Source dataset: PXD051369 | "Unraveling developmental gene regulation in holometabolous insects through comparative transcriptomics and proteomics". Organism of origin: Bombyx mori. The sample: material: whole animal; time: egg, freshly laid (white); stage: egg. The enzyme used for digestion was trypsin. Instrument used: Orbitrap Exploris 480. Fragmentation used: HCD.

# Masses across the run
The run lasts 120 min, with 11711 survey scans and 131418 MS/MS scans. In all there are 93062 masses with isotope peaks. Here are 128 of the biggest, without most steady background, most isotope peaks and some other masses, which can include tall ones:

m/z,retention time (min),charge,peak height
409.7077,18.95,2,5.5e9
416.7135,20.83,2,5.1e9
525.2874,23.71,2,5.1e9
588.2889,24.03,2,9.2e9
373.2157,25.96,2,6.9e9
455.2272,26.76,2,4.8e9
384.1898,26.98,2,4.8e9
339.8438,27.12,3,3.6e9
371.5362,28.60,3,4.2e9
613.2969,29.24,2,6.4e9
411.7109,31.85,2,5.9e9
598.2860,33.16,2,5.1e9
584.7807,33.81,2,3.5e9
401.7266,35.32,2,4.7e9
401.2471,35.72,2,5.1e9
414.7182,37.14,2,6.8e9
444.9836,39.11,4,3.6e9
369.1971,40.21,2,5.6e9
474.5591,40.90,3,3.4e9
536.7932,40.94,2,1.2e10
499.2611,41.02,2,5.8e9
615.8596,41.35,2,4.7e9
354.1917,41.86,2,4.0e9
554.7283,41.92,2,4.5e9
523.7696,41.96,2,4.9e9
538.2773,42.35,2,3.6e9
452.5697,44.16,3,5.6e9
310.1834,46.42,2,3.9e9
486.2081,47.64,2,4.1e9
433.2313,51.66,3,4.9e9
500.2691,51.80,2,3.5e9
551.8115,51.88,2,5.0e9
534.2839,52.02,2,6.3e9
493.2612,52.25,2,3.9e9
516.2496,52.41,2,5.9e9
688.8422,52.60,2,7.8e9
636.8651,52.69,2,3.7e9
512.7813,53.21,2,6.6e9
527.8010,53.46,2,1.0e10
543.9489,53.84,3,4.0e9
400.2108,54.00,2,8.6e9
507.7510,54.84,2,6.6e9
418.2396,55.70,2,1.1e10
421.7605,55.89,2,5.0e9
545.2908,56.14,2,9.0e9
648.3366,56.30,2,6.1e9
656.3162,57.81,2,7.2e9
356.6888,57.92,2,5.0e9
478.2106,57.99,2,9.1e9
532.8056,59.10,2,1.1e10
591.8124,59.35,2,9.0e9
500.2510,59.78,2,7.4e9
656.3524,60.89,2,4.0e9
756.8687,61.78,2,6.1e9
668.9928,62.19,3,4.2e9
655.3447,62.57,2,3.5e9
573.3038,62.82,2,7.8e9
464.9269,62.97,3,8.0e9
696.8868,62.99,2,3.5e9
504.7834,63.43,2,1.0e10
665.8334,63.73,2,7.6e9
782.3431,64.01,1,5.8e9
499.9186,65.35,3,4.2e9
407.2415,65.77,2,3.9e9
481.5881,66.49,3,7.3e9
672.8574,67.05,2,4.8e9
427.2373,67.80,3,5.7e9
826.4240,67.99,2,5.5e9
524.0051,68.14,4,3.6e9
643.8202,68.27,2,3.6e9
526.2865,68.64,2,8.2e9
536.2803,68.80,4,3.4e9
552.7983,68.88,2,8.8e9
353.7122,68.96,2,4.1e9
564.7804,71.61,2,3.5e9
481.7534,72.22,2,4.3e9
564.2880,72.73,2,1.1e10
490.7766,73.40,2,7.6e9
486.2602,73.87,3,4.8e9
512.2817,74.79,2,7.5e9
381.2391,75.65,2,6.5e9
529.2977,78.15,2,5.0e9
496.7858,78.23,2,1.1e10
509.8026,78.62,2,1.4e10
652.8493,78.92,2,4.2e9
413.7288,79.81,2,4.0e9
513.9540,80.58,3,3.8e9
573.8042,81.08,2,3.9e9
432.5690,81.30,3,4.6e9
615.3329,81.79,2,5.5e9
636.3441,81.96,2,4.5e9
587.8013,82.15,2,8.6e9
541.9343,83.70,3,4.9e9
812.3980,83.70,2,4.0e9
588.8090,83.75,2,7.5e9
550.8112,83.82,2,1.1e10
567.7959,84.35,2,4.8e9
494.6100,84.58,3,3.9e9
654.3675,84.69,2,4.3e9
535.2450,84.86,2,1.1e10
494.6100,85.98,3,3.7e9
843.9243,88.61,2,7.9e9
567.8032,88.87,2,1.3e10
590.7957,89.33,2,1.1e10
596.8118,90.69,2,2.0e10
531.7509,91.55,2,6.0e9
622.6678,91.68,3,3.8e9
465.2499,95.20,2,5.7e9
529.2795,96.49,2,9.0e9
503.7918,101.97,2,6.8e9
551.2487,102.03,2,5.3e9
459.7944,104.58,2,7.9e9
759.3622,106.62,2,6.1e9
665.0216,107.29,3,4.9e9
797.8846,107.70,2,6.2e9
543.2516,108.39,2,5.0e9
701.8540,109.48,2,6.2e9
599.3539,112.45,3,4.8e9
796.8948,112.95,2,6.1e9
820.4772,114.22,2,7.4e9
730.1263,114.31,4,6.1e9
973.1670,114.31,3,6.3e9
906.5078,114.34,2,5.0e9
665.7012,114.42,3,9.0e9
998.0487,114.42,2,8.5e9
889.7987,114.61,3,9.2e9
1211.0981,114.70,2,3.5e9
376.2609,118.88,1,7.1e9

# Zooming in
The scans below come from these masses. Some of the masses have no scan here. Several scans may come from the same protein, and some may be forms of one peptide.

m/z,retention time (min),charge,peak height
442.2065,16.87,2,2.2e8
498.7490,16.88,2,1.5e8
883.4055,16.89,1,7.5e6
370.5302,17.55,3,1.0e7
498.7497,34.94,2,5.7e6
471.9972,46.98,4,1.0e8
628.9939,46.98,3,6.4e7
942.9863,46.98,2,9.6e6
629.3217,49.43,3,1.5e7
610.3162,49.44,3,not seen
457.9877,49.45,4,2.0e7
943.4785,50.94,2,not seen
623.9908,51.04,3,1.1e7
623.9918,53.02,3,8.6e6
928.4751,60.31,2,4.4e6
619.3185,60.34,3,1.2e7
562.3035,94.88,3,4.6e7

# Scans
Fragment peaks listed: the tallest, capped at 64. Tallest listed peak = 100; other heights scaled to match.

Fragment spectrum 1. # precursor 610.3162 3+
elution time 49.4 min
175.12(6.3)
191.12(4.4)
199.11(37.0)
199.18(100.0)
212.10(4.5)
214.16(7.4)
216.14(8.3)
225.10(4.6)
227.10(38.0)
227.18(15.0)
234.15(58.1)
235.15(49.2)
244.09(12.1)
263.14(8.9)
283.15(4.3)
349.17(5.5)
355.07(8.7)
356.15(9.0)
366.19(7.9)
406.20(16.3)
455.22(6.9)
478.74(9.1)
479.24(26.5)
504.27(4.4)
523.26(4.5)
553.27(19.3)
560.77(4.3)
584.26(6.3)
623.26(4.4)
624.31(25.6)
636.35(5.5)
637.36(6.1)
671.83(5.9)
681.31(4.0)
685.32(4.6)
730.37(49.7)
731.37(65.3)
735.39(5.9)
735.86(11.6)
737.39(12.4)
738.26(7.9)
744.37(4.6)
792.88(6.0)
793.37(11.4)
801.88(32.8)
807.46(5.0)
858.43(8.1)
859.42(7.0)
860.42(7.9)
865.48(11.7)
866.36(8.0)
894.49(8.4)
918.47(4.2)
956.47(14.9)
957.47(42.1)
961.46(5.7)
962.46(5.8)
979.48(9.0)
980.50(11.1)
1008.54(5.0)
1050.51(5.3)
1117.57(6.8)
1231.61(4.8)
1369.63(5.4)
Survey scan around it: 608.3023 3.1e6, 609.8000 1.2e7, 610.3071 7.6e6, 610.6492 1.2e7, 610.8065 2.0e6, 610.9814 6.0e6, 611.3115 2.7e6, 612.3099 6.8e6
Interpretation: LIDQQNHN(deam)KIAFGDSK
How sure: fairly high, 95%
Protein: Low molecular mass lipoprotein PBMHP-6 (P09334)
Fragment ions:
a2	199.18
y2-H2O	216.14
b2	227.18
y2	234.15
DQ internal	244.09
y3	349.17
y4	406.20
y5	553.27
y6	624.31
y12-NH3 2+	671.83
y13-NH3 2+	735.86
y7	737.39
y13 2+	744.37
y14-H2O 2+	792.88
y14-NH3 2+	793.37
y14 2+	801.88
y15 2+	858.43
y8	865.48
y9	980.50
y10	1117.57
y11	1231.61

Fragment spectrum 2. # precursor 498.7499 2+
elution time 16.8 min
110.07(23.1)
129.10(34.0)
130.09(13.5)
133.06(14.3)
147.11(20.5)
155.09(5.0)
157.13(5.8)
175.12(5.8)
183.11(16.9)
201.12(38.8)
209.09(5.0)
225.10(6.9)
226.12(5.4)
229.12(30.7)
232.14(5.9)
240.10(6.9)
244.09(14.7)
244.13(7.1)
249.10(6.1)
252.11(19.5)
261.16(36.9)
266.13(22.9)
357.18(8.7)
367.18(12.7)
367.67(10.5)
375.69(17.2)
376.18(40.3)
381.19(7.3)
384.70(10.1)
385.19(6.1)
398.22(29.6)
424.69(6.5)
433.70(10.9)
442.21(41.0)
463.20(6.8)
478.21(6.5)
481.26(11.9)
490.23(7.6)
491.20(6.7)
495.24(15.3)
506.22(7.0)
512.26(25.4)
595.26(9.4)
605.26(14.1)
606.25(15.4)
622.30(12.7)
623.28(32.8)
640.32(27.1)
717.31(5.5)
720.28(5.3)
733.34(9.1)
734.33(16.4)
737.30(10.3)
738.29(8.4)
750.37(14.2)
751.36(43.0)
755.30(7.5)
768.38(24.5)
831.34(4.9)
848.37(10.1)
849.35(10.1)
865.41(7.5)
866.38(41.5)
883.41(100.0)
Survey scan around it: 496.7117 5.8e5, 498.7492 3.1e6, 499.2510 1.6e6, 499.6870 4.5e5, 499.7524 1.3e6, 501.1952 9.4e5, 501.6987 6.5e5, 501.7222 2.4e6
Interpretation: IDQQNHNK
How sure: high, 99%
Protein: Low molecular mass lipoprotein PBMHP-6 (P09334)
Fragment ions:
immonium H	110.07
y1-H2O	129.10
y1-NH3	130.09
y1	147.11
a2	201.12
b2	229.12
DQ internal	244.09
y2-NH3	244.13
NH internal	252.11
y2	261.16
b3	357.18
y6-NH3 2+	376.18
y3-NH3	381.19
y6 2+	384.70
y3	398.22
y7-NH3 2+	433.70
y7 2+	442.21
precursor-NH3 2+	490.23
y4-NH3	495.24
y4	512.26
y5	640.32
y6-NH3	751.36
y6	768.38
y7-NH3	866.38
y7	883.41

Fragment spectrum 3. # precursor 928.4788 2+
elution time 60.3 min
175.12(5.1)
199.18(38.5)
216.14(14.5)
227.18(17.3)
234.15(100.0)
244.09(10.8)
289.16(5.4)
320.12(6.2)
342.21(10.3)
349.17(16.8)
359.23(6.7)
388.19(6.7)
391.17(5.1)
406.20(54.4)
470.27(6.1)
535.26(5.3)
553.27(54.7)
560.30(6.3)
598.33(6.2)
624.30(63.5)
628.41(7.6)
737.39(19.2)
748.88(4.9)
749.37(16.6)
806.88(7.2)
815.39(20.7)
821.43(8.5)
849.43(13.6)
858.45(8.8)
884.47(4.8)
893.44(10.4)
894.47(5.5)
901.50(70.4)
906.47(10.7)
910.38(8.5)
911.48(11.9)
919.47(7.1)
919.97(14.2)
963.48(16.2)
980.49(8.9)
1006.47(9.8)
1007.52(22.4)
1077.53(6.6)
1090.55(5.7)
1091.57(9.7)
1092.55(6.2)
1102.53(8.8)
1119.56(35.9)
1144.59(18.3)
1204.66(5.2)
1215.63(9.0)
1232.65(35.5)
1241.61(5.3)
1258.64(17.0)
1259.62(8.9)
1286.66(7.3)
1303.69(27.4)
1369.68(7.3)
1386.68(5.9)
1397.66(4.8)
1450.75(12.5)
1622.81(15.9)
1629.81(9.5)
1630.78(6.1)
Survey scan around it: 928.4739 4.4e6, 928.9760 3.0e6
Compared with scan 1, this peptide measures about 27.02 Da heavier. Shared peaks include scan 1's b2, y2, y3, y4, y5, y6 and y7. Shifted by that mass, divided by the ion's charge: that scan's y9 to 1007.52, y10 to 1144.59, y11 to 1258.64, y14 2+ to 815.39.
Interpretation: LIDQQNHNK(fo)IAFGDSK
How sure: fairly high, 90%
Protein: Low molecular mass lipoprotein PBMHP-6 (P09334)
Fragment ions:
a2	199.18
y2-H2O	216.14
b2	227.18
y2	234.15
DQ internal	244.09
FGD internal	320.12
b3	342.21
y3	349.17
y4-H2O	388.19
AFGD internal	391.17
y4	406.20
b4	470.27
y5-H2O	535.26
y5	553.27
b5	598.33
y6	624.30
y7	737.39
y13-H2O 2+	748.88
y13-NH3 2+	749.37
y14-NH3 2+	806.88
y14 2+	815.39
a7	821.43
b7	849.43
precursor-H2O 2+	919.47
precursor-NH3 2+	919.97
b8	963.48
y9	1007.52
a9	1091.57
b9-NH3	1102.53
b9	1119.56
y10	1144.59
b10-NH3	1215.63
b10	1232.65
y11-NH3	1241.61
y11	1258.64
b11-NH3	1286.66
b11	1303.69
y12-NH3	1369.68
y12	1386.68
b12	1450.75
b14	1622.81

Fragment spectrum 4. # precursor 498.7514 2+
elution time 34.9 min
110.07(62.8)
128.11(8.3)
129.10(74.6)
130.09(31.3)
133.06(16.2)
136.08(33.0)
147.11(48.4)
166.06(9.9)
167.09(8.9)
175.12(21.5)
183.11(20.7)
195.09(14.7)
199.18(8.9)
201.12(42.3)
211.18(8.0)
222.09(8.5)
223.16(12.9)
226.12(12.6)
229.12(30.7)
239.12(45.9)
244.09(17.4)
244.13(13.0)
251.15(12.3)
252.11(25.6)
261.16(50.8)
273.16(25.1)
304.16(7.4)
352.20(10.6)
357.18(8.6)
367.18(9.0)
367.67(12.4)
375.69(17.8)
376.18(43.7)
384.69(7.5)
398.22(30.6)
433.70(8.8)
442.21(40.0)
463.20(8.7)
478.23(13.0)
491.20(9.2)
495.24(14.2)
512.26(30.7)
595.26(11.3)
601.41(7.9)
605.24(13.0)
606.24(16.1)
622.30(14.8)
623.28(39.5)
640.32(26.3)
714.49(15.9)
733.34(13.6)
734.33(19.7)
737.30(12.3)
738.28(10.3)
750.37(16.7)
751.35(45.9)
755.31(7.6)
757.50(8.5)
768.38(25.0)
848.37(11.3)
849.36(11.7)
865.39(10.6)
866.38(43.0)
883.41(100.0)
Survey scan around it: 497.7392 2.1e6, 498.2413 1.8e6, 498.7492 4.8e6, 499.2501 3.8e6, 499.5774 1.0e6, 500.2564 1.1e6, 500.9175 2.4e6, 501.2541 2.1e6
The same precursor as scan 2, but 18 min later. Shared peaks include scan 2's y2, y3, y4, y5, y6, y6 2+, y7 and y7 2+.
Interpretation: IDQQNHNK
How sure: high, 99%
Protein: Low molecular mass lipoprotein PBMHP-6 (P09334)
Fragment ions:
immonium H	110.07
y1-H2O	129.10
y1-NH3	130.09
y1	147.11
a2	201.12
b2	229.12
DQ internal	244.09
y2-NH3	244.13
NH internal	252.11
y2	261.16
b3	357.18
y6-NH3 2+	376.18
y6 2+	384.69
y3	398.22
y7-NH3 2+	433.70
y7 2+	442.21
y4-NH3	495.24
y4	512.26
y5	640.32
y6-NH3	751.35
y6	768.38
y7-H2O	865.39
y7-NH3	866.38
y7	883.41

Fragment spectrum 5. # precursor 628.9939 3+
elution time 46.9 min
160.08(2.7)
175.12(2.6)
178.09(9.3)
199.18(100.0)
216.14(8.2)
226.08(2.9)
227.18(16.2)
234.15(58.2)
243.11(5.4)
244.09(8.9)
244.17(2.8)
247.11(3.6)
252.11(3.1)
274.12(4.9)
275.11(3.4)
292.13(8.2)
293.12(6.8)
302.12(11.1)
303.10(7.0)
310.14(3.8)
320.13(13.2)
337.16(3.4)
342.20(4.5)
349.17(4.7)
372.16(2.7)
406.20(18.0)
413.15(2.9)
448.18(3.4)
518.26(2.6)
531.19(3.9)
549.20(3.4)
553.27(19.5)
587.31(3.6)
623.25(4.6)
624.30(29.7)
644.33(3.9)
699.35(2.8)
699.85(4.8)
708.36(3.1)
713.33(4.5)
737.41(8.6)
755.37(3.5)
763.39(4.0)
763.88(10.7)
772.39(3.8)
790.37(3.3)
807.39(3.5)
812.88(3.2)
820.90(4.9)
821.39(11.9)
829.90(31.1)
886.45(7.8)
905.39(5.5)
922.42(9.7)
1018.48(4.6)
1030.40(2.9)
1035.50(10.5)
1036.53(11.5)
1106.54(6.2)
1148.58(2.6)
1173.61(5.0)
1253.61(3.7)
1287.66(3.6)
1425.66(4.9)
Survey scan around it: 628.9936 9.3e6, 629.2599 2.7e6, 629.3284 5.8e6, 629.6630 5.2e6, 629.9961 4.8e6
Against scan 3, this peptide measures about 29.02 Da heavier. Shared peaks include scan 3's b2, b3, y2, y3, y4, y5 and y6. Moved by the same mass, divided by the ion's charge: scan 3's y10 to 1173.61, y11 to 1287.66, y14 2+ to 829.90.
Interpretation: LIDQQNHNK(cam)IAFGDSK
How sure: medium, 65%
Other possibilities: LIDQQNH(cam)NKIAFGDSK [very low, 5%]
Protein: Low molecular mass lipoprotein PBMHP-6 (P09334), if the peptide is right
Fragment ions (first sequence):
a2	199.18
y2-H2O	216.14
b2	227.18
y2	234.15
QN internal	243.11
DQ internal	244.09
NH internal	252.11
FGD internal	320.13
b3	342.20
y3	349.17
y4	406.20
y5	553.27
y10 2+	587.31
y6	624.30
y11 2+	644.33
y12-H2O 2+	699.35
y12-NH3 2+	699.85
y12 2+	708.36
y13-H2O 2+	763.39
y13-NH3 2+	763.88
y13 2+	772.39
y14-H2O 2+	820.90
y14-NH3 2+	821.39
y14 2+	829.90
y15 2+	886.45
y10	1173.61
y11	1287.66

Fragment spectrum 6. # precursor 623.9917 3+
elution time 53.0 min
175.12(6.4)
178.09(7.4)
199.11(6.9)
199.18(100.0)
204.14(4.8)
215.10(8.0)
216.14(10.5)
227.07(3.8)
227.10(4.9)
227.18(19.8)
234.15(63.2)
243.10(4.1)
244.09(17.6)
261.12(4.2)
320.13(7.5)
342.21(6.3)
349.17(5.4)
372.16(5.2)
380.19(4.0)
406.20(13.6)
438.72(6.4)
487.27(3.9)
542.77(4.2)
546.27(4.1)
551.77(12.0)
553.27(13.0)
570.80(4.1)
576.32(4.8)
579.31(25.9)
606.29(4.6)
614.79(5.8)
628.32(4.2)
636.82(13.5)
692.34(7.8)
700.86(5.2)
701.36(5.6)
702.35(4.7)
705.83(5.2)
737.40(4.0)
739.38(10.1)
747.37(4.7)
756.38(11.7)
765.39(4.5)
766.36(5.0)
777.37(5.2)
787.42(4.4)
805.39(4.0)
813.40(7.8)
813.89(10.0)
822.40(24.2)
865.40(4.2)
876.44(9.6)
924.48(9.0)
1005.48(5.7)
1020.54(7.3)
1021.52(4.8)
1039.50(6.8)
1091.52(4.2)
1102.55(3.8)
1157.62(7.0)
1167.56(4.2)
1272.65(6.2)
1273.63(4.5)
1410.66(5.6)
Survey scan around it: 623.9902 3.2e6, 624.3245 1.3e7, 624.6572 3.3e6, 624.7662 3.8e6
Compared with scan 3, this peptide measures about 14.01 Da heavier. Recurring here: that scan's b2, b3, y2, y3, y4 and y5. Moved by the same mass, divided by the ion's charge: that scan's y11 to 1272.65, y14 2+ to 822.40.
Interpretation: LIDQQNHNK(ac)IAFGDSK
How sure: medium, 75%
Protein: Low molecular mass lipoprotein PBMHP-6 (P09334), if the peptide is right
Fragment ions:
a2	199.18
y2-H2O	216.14
b2	227.18
y2	234.15
DQ internal	244.09
FGD internal	320.13
b3	342.21
y3	349.17
DQQ internal	372.16
y4	406.20
y5	553.27
y10-H2O 2+	570.80
y11-NH3 2+	628.32
y11 2+	636.82
y12-NH3 2+	692.34
y12 2+	700.86
y12 2+ isotope	701.36
y13-NH3 2+	756.38
y14-H2O 2+	813.40
y14-NH3 2+	813.89
y14 2+	822.40
y11	1272.65

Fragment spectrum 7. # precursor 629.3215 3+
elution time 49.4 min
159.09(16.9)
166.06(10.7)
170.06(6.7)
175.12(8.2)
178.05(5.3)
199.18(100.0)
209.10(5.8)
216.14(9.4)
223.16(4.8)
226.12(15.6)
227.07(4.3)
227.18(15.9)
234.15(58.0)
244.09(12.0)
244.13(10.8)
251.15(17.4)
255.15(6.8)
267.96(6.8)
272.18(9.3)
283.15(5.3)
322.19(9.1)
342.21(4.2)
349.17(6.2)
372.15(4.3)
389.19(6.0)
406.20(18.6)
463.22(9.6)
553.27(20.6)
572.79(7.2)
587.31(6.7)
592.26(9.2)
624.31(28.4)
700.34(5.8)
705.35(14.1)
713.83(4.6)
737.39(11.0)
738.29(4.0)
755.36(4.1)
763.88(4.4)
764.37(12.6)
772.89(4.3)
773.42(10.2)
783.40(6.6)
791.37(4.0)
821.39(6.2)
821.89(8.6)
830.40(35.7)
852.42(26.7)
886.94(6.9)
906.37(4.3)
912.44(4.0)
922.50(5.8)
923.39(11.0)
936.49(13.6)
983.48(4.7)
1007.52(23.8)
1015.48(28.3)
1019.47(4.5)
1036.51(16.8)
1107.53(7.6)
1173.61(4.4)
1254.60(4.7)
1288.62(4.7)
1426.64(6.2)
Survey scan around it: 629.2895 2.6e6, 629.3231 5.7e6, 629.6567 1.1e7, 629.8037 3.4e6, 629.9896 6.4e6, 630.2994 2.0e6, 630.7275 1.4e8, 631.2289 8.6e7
Compared with scan 3, the neutral mass is about 30.00 Da heavier. The peaks in common include scan 3's b2, b3, y2, y3, y4, y5, y6 and y7. Moved by the same mass, divided by the ion's charge: scan 3's y14 2+ to 830.40.
Interpretation: LIDQQNHNK(cm)IAFGDSK
How sure: medium, 70%
Protein: Low molecular mass lipoprotein PBMHP-6 (P09334), if the peptide is right
Fragment ions:
a2	199.18
y2-H2O	216.14
b2	227.18
y2	234.15
DQ internal	244.09
b3	342.21
y3	349.17
DQQ internal	372.15
y4	406.20
y5	553.27
y6	624.31
y12-NH3 2+	700.34
y7	737.39
y13-H2O 2+	763.88
y13-NH3 2+	764.37
y13 2+	772.89
y14-H2O 2+	821.39
y14-NH3 2+	821.89
y14 2+	830.40
y15 2+	886.94

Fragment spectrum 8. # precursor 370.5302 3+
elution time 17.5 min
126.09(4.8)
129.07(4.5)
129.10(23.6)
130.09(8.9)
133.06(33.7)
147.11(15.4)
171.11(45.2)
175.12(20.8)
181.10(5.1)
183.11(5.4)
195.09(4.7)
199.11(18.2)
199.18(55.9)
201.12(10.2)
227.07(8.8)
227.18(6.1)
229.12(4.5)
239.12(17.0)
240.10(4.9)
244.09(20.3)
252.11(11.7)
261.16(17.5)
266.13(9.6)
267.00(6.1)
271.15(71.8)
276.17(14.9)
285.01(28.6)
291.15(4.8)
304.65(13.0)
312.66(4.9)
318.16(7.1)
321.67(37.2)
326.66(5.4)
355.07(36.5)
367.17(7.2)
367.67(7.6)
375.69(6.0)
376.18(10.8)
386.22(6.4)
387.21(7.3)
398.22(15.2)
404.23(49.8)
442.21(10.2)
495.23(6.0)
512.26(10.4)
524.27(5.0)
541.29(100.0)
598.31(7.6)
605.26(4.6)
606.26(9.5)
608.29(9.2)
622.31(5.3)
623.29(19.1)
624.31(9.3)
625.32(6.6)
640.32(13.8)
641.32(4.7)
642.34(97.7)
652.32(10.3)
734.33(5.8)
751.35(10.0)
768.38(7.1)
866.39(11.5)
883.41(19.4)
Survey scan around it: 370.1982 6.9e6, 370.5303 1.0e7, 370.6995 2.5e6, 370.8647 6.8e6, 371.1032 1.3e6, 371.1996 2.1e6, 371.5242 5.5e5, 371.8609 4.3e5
Against scan 4, the neutral mass is about 113.08 Da heavier. Recurring here: scan 4's y1, y2, y3, y4, y5, y6, y7 and y7 2+.
Interpretation: LIDQQNHNK
How sure: high, 99%
Protein: Low molecular mass lipoprotein PBMHP-6 (P09334)
Fragment ions:
y1-H2O	129.10
y1-NH3	130.09
y1	147.11
a2	199.18
b2	227.18
y2	261.16
y6-NH3 2+	376.18
y3	398.22
y7 2+	442.21
y4-NH3	495.23
y4	512.26
y5-NH3	623.29
y5	640.32
y6-NH3	751.35
y6	768.38
y7-NH3	866.39
y7	883.41

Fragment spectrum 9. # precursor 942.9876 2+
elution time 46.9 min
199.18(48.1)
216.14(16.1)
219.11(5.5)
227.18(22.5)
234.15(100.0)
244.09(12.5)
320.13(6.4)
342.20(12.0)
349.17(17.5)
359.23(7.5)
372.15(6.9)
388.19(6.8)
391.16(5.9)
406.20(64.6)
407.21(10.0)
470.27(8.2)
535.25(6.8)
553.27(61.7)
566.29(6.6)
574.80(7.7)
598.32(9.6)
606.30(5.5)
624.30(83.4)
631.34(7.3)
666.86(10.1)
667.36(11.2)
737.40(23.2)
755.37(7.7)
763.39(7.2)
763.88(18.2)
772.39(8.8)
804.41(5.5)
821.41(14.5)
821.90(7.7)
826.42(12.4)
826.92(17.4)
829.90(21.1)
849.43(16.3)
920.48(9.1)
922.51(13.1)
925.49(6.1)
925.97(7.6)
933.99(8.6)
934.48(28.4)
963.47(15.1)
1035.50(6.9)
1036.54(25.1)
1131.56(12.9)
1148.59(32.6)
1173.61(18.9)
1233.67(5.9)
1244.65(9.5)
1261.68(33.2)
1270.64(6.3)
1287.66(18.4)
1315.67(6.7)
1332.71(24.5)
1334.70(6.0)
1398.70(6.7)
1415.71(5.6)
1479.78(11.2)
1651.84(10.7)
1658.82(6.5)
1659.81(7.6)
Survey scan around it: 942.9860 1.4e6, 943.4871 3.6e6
Against scan 3, the neutral mass is about 29.02 Da heavier. Recurring here: scan 3's b7, b8, y2, y3, y4, y5, y6 and y7. Moved by the same mass: that scan's b9 to 1148.59, b10 to 1261.68, b11 to 1332.71, b12 to 1479.78, b14 to 1651.84.
Interpretation: LIDQQNHNK(cam)IAFGDSK
How sure: fairly high, 90%
Protein: Low molecular mass lipoprotein PBMHP-6 (P09334)
Fragment ions:
a2	199.18
y2-H2O	216.14
AF internal	219.11
b2	227.18
y2	234.15
DQ internal	244.09
FGD internal	320.13
b3	342.20
y3	349.17
DQQ internal	372.15
y4-H2O	388.19
AFGD internal	391.16
y4	406.20
b4	470.27
y5-H2O	535.25
y5	553.27
b9-NH3 2+	566.29
b9 2+	574.80
b5	598.32
y6-H2O	606.30
y6	624.30
b10 2+	631.34
b11 2+	666.86
b11 2+ isotope	667.36
y7	737.40
y13-H2O 2+	763.39
y13-NH3 2+	763.88
y13 2+	772.39
b14 2+	826.42
b14 2+ isotope	826.92
y14 2+	829.90
b7	849.43
y8	922.51
precursor-H2O 2+	933.99
precursor-NH3 2+	934.48
b8	963.47
y9	1036.54
b9-NH3	1131.56
b9	1148.59
y10	1173.61
b10-NH3	1244.65
b10	1261.68
y11	1287.66
b11	1332.71
y12-NH3	1398.70
y12	1415.71
b12	1479.78
b14	1651.84

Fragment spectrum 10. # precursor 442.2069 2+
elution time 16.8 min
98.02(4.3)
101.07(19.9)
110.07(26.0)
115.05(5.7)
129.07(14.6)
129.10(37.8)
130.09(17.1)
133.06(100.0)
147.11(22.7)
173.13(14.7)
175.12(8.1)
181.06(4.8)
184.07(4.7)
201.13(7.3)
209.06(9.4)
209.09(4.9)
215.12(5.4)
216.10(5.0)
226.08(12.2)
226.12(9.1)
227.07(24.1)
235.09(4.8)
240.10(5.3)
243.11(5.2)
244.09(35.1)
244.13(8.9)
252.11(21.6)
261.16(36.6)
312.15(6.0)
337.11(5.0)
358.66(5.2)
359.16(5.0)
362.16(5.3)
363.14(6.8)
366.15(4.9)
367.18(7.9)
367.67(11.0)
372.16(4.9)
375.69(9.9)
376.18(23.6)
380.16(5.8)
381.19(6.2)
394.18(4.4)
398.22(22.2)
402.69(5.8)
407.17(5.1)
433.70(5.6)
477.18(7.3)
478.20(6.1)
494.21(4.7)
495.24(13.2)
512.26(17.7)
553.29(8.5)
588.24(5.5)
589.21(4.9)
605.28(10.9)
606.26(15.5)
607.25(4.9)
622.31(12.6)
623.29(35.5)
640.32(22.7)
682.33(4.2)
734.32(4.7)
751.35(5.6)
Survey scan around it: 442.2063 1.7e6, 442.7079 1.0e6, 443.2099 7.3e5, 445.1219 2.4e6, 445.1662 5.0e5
Relative to scan 2, the neutral mass is about 113.09 Da lighter. The two peak together, so the shorter may have broken off the longer in the ion source. Shared peaks include scan 2's y1, y2, y3, y4 and y5. Shifted by that mass: scan 2's b3 to 244.09 (b2 here).
Interpretation: DQQNHNK
How sure: high, 99%
Protein: Low molecular mass lipoprotein PBMHP-6 (P09334)
Fragment ions:
immonium Q	101.07
immonium H	110.07
y1-H2O	129.10
y1-NH3	130.09
y1	147.11
QN-CO internal	215.12
a2	216.10
b2-H2O	226.08
b2-NH3	227.07
QN internal	243.11
b2	244.09
y2-NH3	244.13
NH internal	252.11
y2	261.16
y5-NH3 2+	312.15
NHN internal	366.15
y6-NH3 2+	376.18
y3-NH3	381.19
y3	398.22
precursor-NH3 2+	433.70
y4-NH3	495.24
y4	512.26
y5-NH3	623.29
y5	640.32
y6-NH3	751.35

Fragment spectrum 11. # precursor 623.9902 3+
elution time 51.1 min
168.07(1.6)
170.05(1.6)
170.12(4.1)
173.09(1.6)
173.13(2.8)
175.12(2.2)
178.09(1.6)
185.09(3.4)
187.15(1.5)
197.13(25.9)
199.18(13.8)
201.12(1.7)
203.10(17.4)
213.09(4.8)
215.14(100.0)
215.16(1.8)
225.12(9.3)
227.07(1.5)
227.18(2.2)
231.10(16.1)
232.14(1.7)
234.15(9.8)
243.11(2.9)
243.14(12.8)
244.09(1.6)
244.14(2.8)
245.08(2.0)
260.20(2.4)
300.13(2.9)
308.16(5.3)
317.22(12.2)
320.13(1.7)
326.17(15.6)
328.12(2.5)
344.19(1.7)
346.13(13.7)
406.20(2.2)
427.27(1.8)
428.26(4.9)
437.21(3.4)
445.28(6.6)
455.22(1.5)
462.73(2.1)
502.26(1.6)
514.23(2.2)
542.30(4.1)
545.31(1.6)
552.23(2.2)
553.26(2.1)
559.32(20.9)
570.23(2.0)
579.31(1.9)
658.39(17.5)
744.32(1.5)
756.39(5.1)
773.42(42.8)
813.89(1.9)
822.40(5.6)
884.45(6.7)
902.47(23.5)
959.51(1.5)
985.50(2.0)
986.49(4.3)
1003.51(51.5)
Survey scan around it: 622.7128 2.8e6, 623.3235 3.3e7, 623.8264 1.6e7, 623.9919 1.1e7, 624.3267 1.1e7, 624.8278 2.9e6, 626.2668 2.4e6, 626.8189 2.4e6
Interpretation: LIDQQNHNK(ac)IAFGDSK
How sure: very low, 30%
Protein: Low molecular mass lipoprotein PBMHP-6 (P09334), if the peptide is right
Fragment ions:
a2	199.18
b2	227.18
y2	234.15
y4	406.20
y5	553.26
y14-NH3 2+	813.89
y14 2+	822.40

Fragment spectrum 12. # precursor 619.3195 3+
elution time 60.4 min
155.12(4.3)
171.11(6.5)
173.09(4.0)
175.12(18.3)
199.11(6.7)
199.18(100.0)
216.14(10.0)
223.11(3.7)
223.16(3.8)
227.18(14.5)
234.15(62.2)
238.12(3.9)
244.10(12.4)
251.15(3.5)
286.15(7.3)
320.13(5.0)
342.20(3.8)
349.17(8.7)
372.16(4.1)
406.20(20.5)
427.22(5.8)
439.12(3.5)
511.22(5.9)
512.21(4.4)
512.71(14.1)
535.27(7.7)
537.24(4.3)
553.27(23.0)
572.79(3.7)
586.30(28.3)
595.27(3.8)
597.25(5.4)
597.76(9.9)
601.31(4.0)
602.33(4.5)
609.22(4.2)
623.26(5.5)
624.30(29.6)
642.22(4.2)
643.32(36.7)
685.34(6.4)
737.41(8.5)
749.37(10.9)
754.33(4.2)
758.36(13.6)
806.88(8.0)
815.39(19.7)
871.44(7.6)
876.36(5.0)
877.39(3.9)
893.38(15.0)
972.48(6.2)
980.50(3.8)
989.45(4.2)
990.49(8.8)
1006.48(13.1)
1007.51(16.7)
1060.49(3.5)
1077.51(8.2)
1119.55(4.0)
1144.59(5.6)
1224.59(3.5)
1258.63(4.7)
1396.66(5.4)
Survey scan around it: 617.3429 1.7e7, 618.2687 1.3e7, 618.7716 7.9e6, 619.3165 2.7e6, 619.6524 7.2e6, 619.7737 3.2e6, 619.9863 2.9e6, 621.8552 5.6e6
Same neutral mass as scan 3, at another charge and at about the same time. Shared peaks include that scan's y2, y3, y4, y5, y6, y10, y11 and y14 2+.
Interpretation: LIDQQNHNK(fo)IAFGDSK
How sure: fairly high, 90%
Protein: Low molecular mass lipoprotein PBMHP-6 (P09334)
Fragment ions:
a2	199.18
y2-H2O	216.14
b2	227.18
y2	234.15
DQ internal	244.10
FGD internal	320.13
b3	342.20
y3	349.17
DQQ internal	372.16
y4	406.20
y5	553.27
y10 2+	572.79
y6	624.30
y12-NH3 2+	685.34
y13-NH3 2+	749.37
y14-NH3 2+	806.88
y14 2+	815.39
y9-NH3	990.49
b9	1119.55
y10	1144.59
y11	1258.63

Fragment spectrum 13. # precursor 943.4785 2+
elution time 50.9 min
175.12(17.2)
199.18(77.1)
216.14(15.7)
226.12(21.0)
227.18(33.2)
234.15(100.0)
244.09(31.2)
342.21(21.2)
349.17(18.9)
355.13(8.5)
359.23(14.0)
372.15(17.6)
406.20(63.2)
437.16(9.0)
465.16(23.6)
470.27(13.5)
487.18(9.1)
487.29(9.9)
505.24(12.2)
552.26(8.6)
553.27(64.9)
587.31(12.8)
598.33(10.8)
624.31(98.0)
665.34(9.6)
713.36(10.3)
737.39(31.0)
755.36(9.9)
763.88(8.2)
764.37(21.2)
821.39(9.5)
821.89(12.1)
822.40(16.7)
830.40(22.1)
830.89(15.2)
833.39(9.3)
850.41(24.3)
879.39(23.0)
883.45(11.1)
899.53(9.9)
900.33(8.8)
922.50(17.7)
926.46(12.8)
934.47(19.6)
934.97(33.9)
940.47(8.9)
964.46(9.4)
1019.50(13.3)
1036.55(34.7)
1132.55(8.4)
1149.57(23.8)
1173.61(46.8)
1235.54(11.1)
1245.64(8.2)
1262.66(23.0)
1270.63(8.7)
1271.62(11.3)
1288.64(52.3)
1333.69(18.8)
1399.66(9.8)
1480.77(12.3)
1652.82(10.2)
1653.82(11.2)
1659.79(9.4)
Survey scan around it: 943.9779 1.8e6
Against scan 9, the neutral mass is about 0.98 Da heavier. Recurring here: that scan's b4, b5, y2, y3, y4, y5, y6 and y7. Shifted by that mass: that scan's b9 to 1149.57, b10 to 1262.66, b11 to 1333.69, b12 to 1480.77, b14 to 1652.82.
Interpretation: LIDQQNHNK(cm)IAFGDSK
How sure: medium, 70%
Protein: Low molecular mass lipoprotein PBMHP-6 (P09334), if the peptide is right
Fragment ions:
a2	199.18
y2-H2O	216.14
b2	227.18
y2	234.15
DQ internal	244.09
b3	342.21
y3	349.17
DQQ internal	372.15
y4	406.20
b4	470.27
NHNK(cm) internal	552.26
y5	553.27
b5	598.33
y6	624.31
y7	737.39
y13-H2O 2+	763.88
y13-NH3 2+	764.37
y14-H2O 2+	821.39
y14-NH3 2+	821.89
y14 2+	830.40
precursor-H2O 2+	934.47
precursor-NH3 2+	934.97
b9-NH3	1132.55
b9	1149.57
b10-NH3	1245.64
b10	1262.66
y11-H2O	1270.63
y11-NH3	1271.62
y11	1288.64
b11	1333.69
y12-NH3	1399.66
b12	1480.77
b14	1652.82
b14 isotope	1653.82
y14	1659.79

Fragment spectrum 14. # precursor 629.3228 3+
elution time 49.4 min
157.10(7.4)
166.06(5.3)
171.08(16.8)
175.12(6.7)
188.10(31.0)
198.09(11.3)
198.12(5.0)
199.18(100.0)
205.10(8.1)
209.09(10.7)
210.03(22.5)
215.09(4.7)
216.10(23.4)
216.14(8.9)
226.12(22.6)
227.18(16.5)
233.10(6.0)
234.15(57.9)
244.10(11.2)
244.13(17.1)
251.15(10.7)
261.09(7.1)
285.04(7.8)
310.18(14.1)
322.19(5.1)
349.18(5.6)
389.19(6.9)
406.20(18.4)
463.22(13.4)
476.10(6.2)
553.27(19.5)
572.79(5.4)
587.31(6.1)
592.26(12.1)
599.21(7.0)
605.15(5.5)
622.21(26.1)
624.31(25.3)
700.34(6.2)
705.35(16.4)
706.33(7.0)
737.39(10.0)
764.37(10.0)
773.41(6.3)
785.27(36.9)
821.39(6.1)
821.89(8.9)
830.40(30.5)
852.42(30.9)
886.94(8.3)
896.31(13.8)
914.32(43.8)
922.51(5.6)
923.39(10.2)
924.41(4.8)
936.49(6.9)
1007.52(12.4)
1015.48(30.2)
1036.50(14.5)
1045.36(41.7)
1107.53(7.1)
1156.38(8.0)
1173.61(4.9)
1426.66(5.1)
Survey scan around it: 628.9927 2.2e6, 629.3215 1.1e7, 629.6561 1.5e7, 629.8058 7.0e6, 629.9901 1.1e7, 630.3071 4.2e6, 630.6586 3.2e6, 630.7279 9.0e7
Compared with scan 9, the neutral mass is about 0.99 Da heavier. The peaks in common include that scan's b2, y2, y3, y4, y5, y6 and y7. Moved by the same mass, divided by the ion's charge: that scan's y14 2+ to 830.40.
Interpretation: LIDQQNHNK(cm)IAFGDSK
How sure: medium, 70%
Protein: Low molecular mass lipoprotein PBMHP-6 (P09334), if the peptide is right
Fragment ions:
a2	199.18
y2-H2O	216.14
b2	227.18
y2	234.15
y3	349.18
y4	406.20
y5	553.27
y6	624.31
y12-NH3 2+	700.34
y7	737.39
y13-NH3 2+	764.37
y14-H2O 2+	821.39
y14-NH3 2+	821.89
y14 2+	830.40
y15 2+	886.94

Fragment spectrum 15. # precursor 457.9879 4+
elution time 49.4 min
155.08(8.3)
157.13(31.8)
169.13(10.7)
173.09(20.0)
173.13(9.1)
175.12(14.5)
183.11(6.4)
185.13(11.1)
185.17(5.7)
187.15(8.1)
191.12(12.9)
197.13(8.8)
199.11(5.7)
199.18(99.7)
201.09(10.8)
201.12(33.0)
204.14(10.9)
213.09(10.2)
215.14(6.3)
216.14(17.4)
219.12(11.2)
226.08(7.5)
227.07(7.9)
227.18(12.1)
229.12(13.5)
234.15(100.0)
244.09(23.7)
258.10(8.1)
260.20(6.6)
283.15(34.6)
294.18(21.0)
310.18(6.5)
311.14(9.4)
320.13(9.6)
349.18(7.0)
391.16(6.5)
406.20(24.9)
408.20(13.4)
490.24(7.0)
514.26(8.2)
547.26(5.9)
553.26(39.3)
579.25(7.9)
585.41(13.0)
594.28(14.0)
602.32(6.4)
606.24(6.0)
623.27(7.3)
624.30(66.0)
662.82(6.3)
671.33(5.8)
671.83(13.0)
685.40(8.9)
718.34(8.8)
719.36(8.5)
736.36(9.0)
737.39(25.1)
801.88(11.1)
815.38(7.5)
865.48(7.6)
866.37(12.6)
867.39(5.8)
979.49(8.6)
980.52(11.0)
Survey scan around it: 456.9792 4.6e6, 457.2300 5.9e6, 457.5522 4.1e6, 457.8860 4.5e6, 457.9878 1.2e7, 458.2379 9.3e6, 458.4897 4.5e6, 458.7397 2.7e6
The same neutral mass as scan 1, in a different charge state and at about the same time. Shared peaks include that scan's y3, y4, y5, y6, y7, y8, y9 and y14 2+.
Interpretation: LIDQQNHN(deam)KIAFGDSK
How sure: low, 55%
Other possibilities: LIDQQN(deam)HNKIAFGDSK [very low, 25%]; LIDQ(deam)QNHNKIAFGDSK [very low, 5%]; LIDQQ(deam)NHNKIAFGDSK [very low, 5%]
Protein: Low molecular mass lipoprotein PBMHP-6 (P09334)
Fragment ions (first sequence):
IA-CO internal	157.13
IA internal	185.13
AF-CO internal	191.12
a2	199.18
ID-CO internal	201.12
y2-H2O	216.14
AF internal	219.12
b2	227.18
ID internal	229.12
y2	234.15
DQ internal	244.09
FGD internal	320.13
y3	349.18
AFGD internal	391.16
y4	406.20
y5	553.26
y6	624.30
y12-H2O 2+	671.33
y12-NH3 2+	671.83
y7	737.39
y14 2+	801.88
y8	865.48
y9	980.52

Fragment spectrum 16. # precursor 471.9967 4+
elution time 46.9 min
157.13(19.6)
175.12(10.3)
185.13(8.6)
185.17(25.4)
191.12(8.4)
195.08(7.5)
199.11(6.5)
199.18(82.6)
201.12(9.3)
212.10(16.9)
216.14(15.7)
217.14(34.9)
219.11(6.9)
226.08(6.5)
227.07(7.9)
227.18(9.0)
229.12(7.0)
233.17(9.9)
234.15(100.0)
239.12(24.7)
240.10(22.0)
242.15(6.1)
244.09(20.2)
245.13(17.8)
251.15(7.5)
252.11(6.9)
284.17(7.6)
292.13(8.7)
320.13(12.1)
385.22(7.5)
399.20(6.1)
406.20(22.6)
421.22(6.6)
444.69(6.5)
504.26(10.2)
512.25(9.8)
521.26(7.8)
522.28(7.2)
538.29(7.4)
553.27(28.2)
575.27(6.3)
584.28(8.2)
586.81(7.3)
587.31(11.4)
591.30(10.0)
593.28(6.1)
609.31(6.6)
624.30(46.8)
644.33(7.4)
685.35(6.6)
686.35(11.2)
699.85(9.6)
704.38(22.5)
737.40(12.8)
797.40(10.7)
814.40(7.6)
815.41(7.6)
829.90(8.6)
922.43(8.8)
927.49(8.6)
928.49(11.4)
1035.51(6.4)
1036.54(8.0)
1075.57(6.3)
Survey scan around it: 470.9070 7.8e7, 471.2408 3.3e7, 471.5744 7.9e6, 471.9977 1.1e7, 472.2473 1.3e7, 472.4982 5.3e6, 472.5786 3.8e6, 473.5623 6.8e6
The same neutral mass as scan 9, at another charge and at about the same time. Recurring here: that scan's b2, y2, y4, y5, y6, y9 and y14 2+.
Interpretation: LIDQQNHNK(cam)IAFGDSK
How sure: low, 55%
Other possibilities: LIDQQNH(cam)NKIAFGDSK [very low, 15%]
Protein: Low molecular mass lipoprotein PBMHP-6 (P09334), if the peptide is right
Fragment ions (first sequence):
IA-CO internal	157.13
IA internal	185.13
AF-CO internal	191.12
a2	199.18
ID-CO internal	201.12
y2-H2O	216.14
AF internal	219.11
b2	227.18
ID internal	229.12
y2	234.15
DQ internal	244.09
NH internal	252.11
FGD internal	320.13
y4	406.20
b10 3+	421.22
y5	553.27
y10 2+	587.31
y15 3+	591.30
y6	624.30
y11 2+	644.33
y12-NH3 2+	699.85
y14 2+	829.90
y9	1036.54

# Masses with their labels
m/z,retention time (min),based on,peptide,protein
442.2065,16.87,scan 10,DQQNHNK,Low molecular mass lipoprotein PBMHP-6 (P09334)
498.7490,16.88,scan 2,IDQQNHNK,Low molecular mass lipoprotein PBMHP-6 (P09334)
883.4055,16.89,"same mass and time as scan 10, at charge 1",DQQNHNK,Low molecular mass lipoprotein PBMHP-6 (P09334)
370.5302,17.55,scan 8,LIDQQNHNK,Low molecular mass lipoprotein PBMHP-6 (P09334)
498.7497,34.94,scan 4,IDQQNHNK,Low molecular mass lipoprotein PBMHP-6 (P09334)
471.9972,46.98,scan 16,LIDQQNHNK(cam)IAFGDSK (uncertain),"Low molecular mass lipoprotein PBMHP-6 (P09334), if the peptide is right"
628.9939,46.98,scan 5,LIDQQNHNK(cam)IAFGDSK (uncertain),"Low molecular mass lipoprotein PBMHP-6 (P09334), if the peptide is right"
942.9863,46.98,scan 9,LIDQQNHNK(cam)IAFGDSK,Low molecular mass lipoprotein PBMHP-6 (P09334)
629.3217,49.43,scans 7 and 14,LIDQQNHNK(cm)IAFGDSK (uncertain),"Low molecular mass lipoprotein PBMHP-6 (P09334), if the peptide is right"
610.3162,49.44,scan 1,LIDQQNHN(deam)KIAFGDSK,Low molecular mass lipoprotein PBMHP-6 (P09334)
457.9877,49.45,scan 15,LIDQQNHN(deam)KIAFGDSK (site uncertain),Low molecular mass lipoprotein PBMHP-6 (P09334)
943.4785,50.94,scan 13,LIDQQNHNK(cm)IAFGDSK (uncertain),"Low molecular mass lipoprotein PBMHP-6 (P09334), if the peptide is right"
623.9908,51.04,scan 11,LIDQQNHNK(ac)IAFGDSK (only a guess),"Low molecular mass lipoprotein PBMHP-6 (P09334), if the peptide is right"
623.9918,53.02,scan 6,LIDQQNHNK(ac)IAFGDSK (uncertain),"Low molecular mass lipoprotein PBMHP-6 (P09334), if the peptide is right"
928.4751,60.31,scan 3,LIDQQNHNK(fo)IAFGDSK,Low molecular mass lipoprotein PBMHP-6 (P09334)
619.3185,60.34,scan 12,LIDQQNHNK(fo)IAFGDSK,Low molecular mass lipoprotein PBMHP-6 (P09334)
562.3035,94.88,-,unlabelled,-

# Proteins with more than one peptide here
- Scans 1, 2, 3, 4, 8, 9, 10, 12 and 15: 4 peptides of Low molecular mass lipoprotein PBMHP-6 (P09334). These scans cover residues 122-137 of its 256 residues. Scans 5, 6, 7, 11, 13, 14 and 16 may belong here too.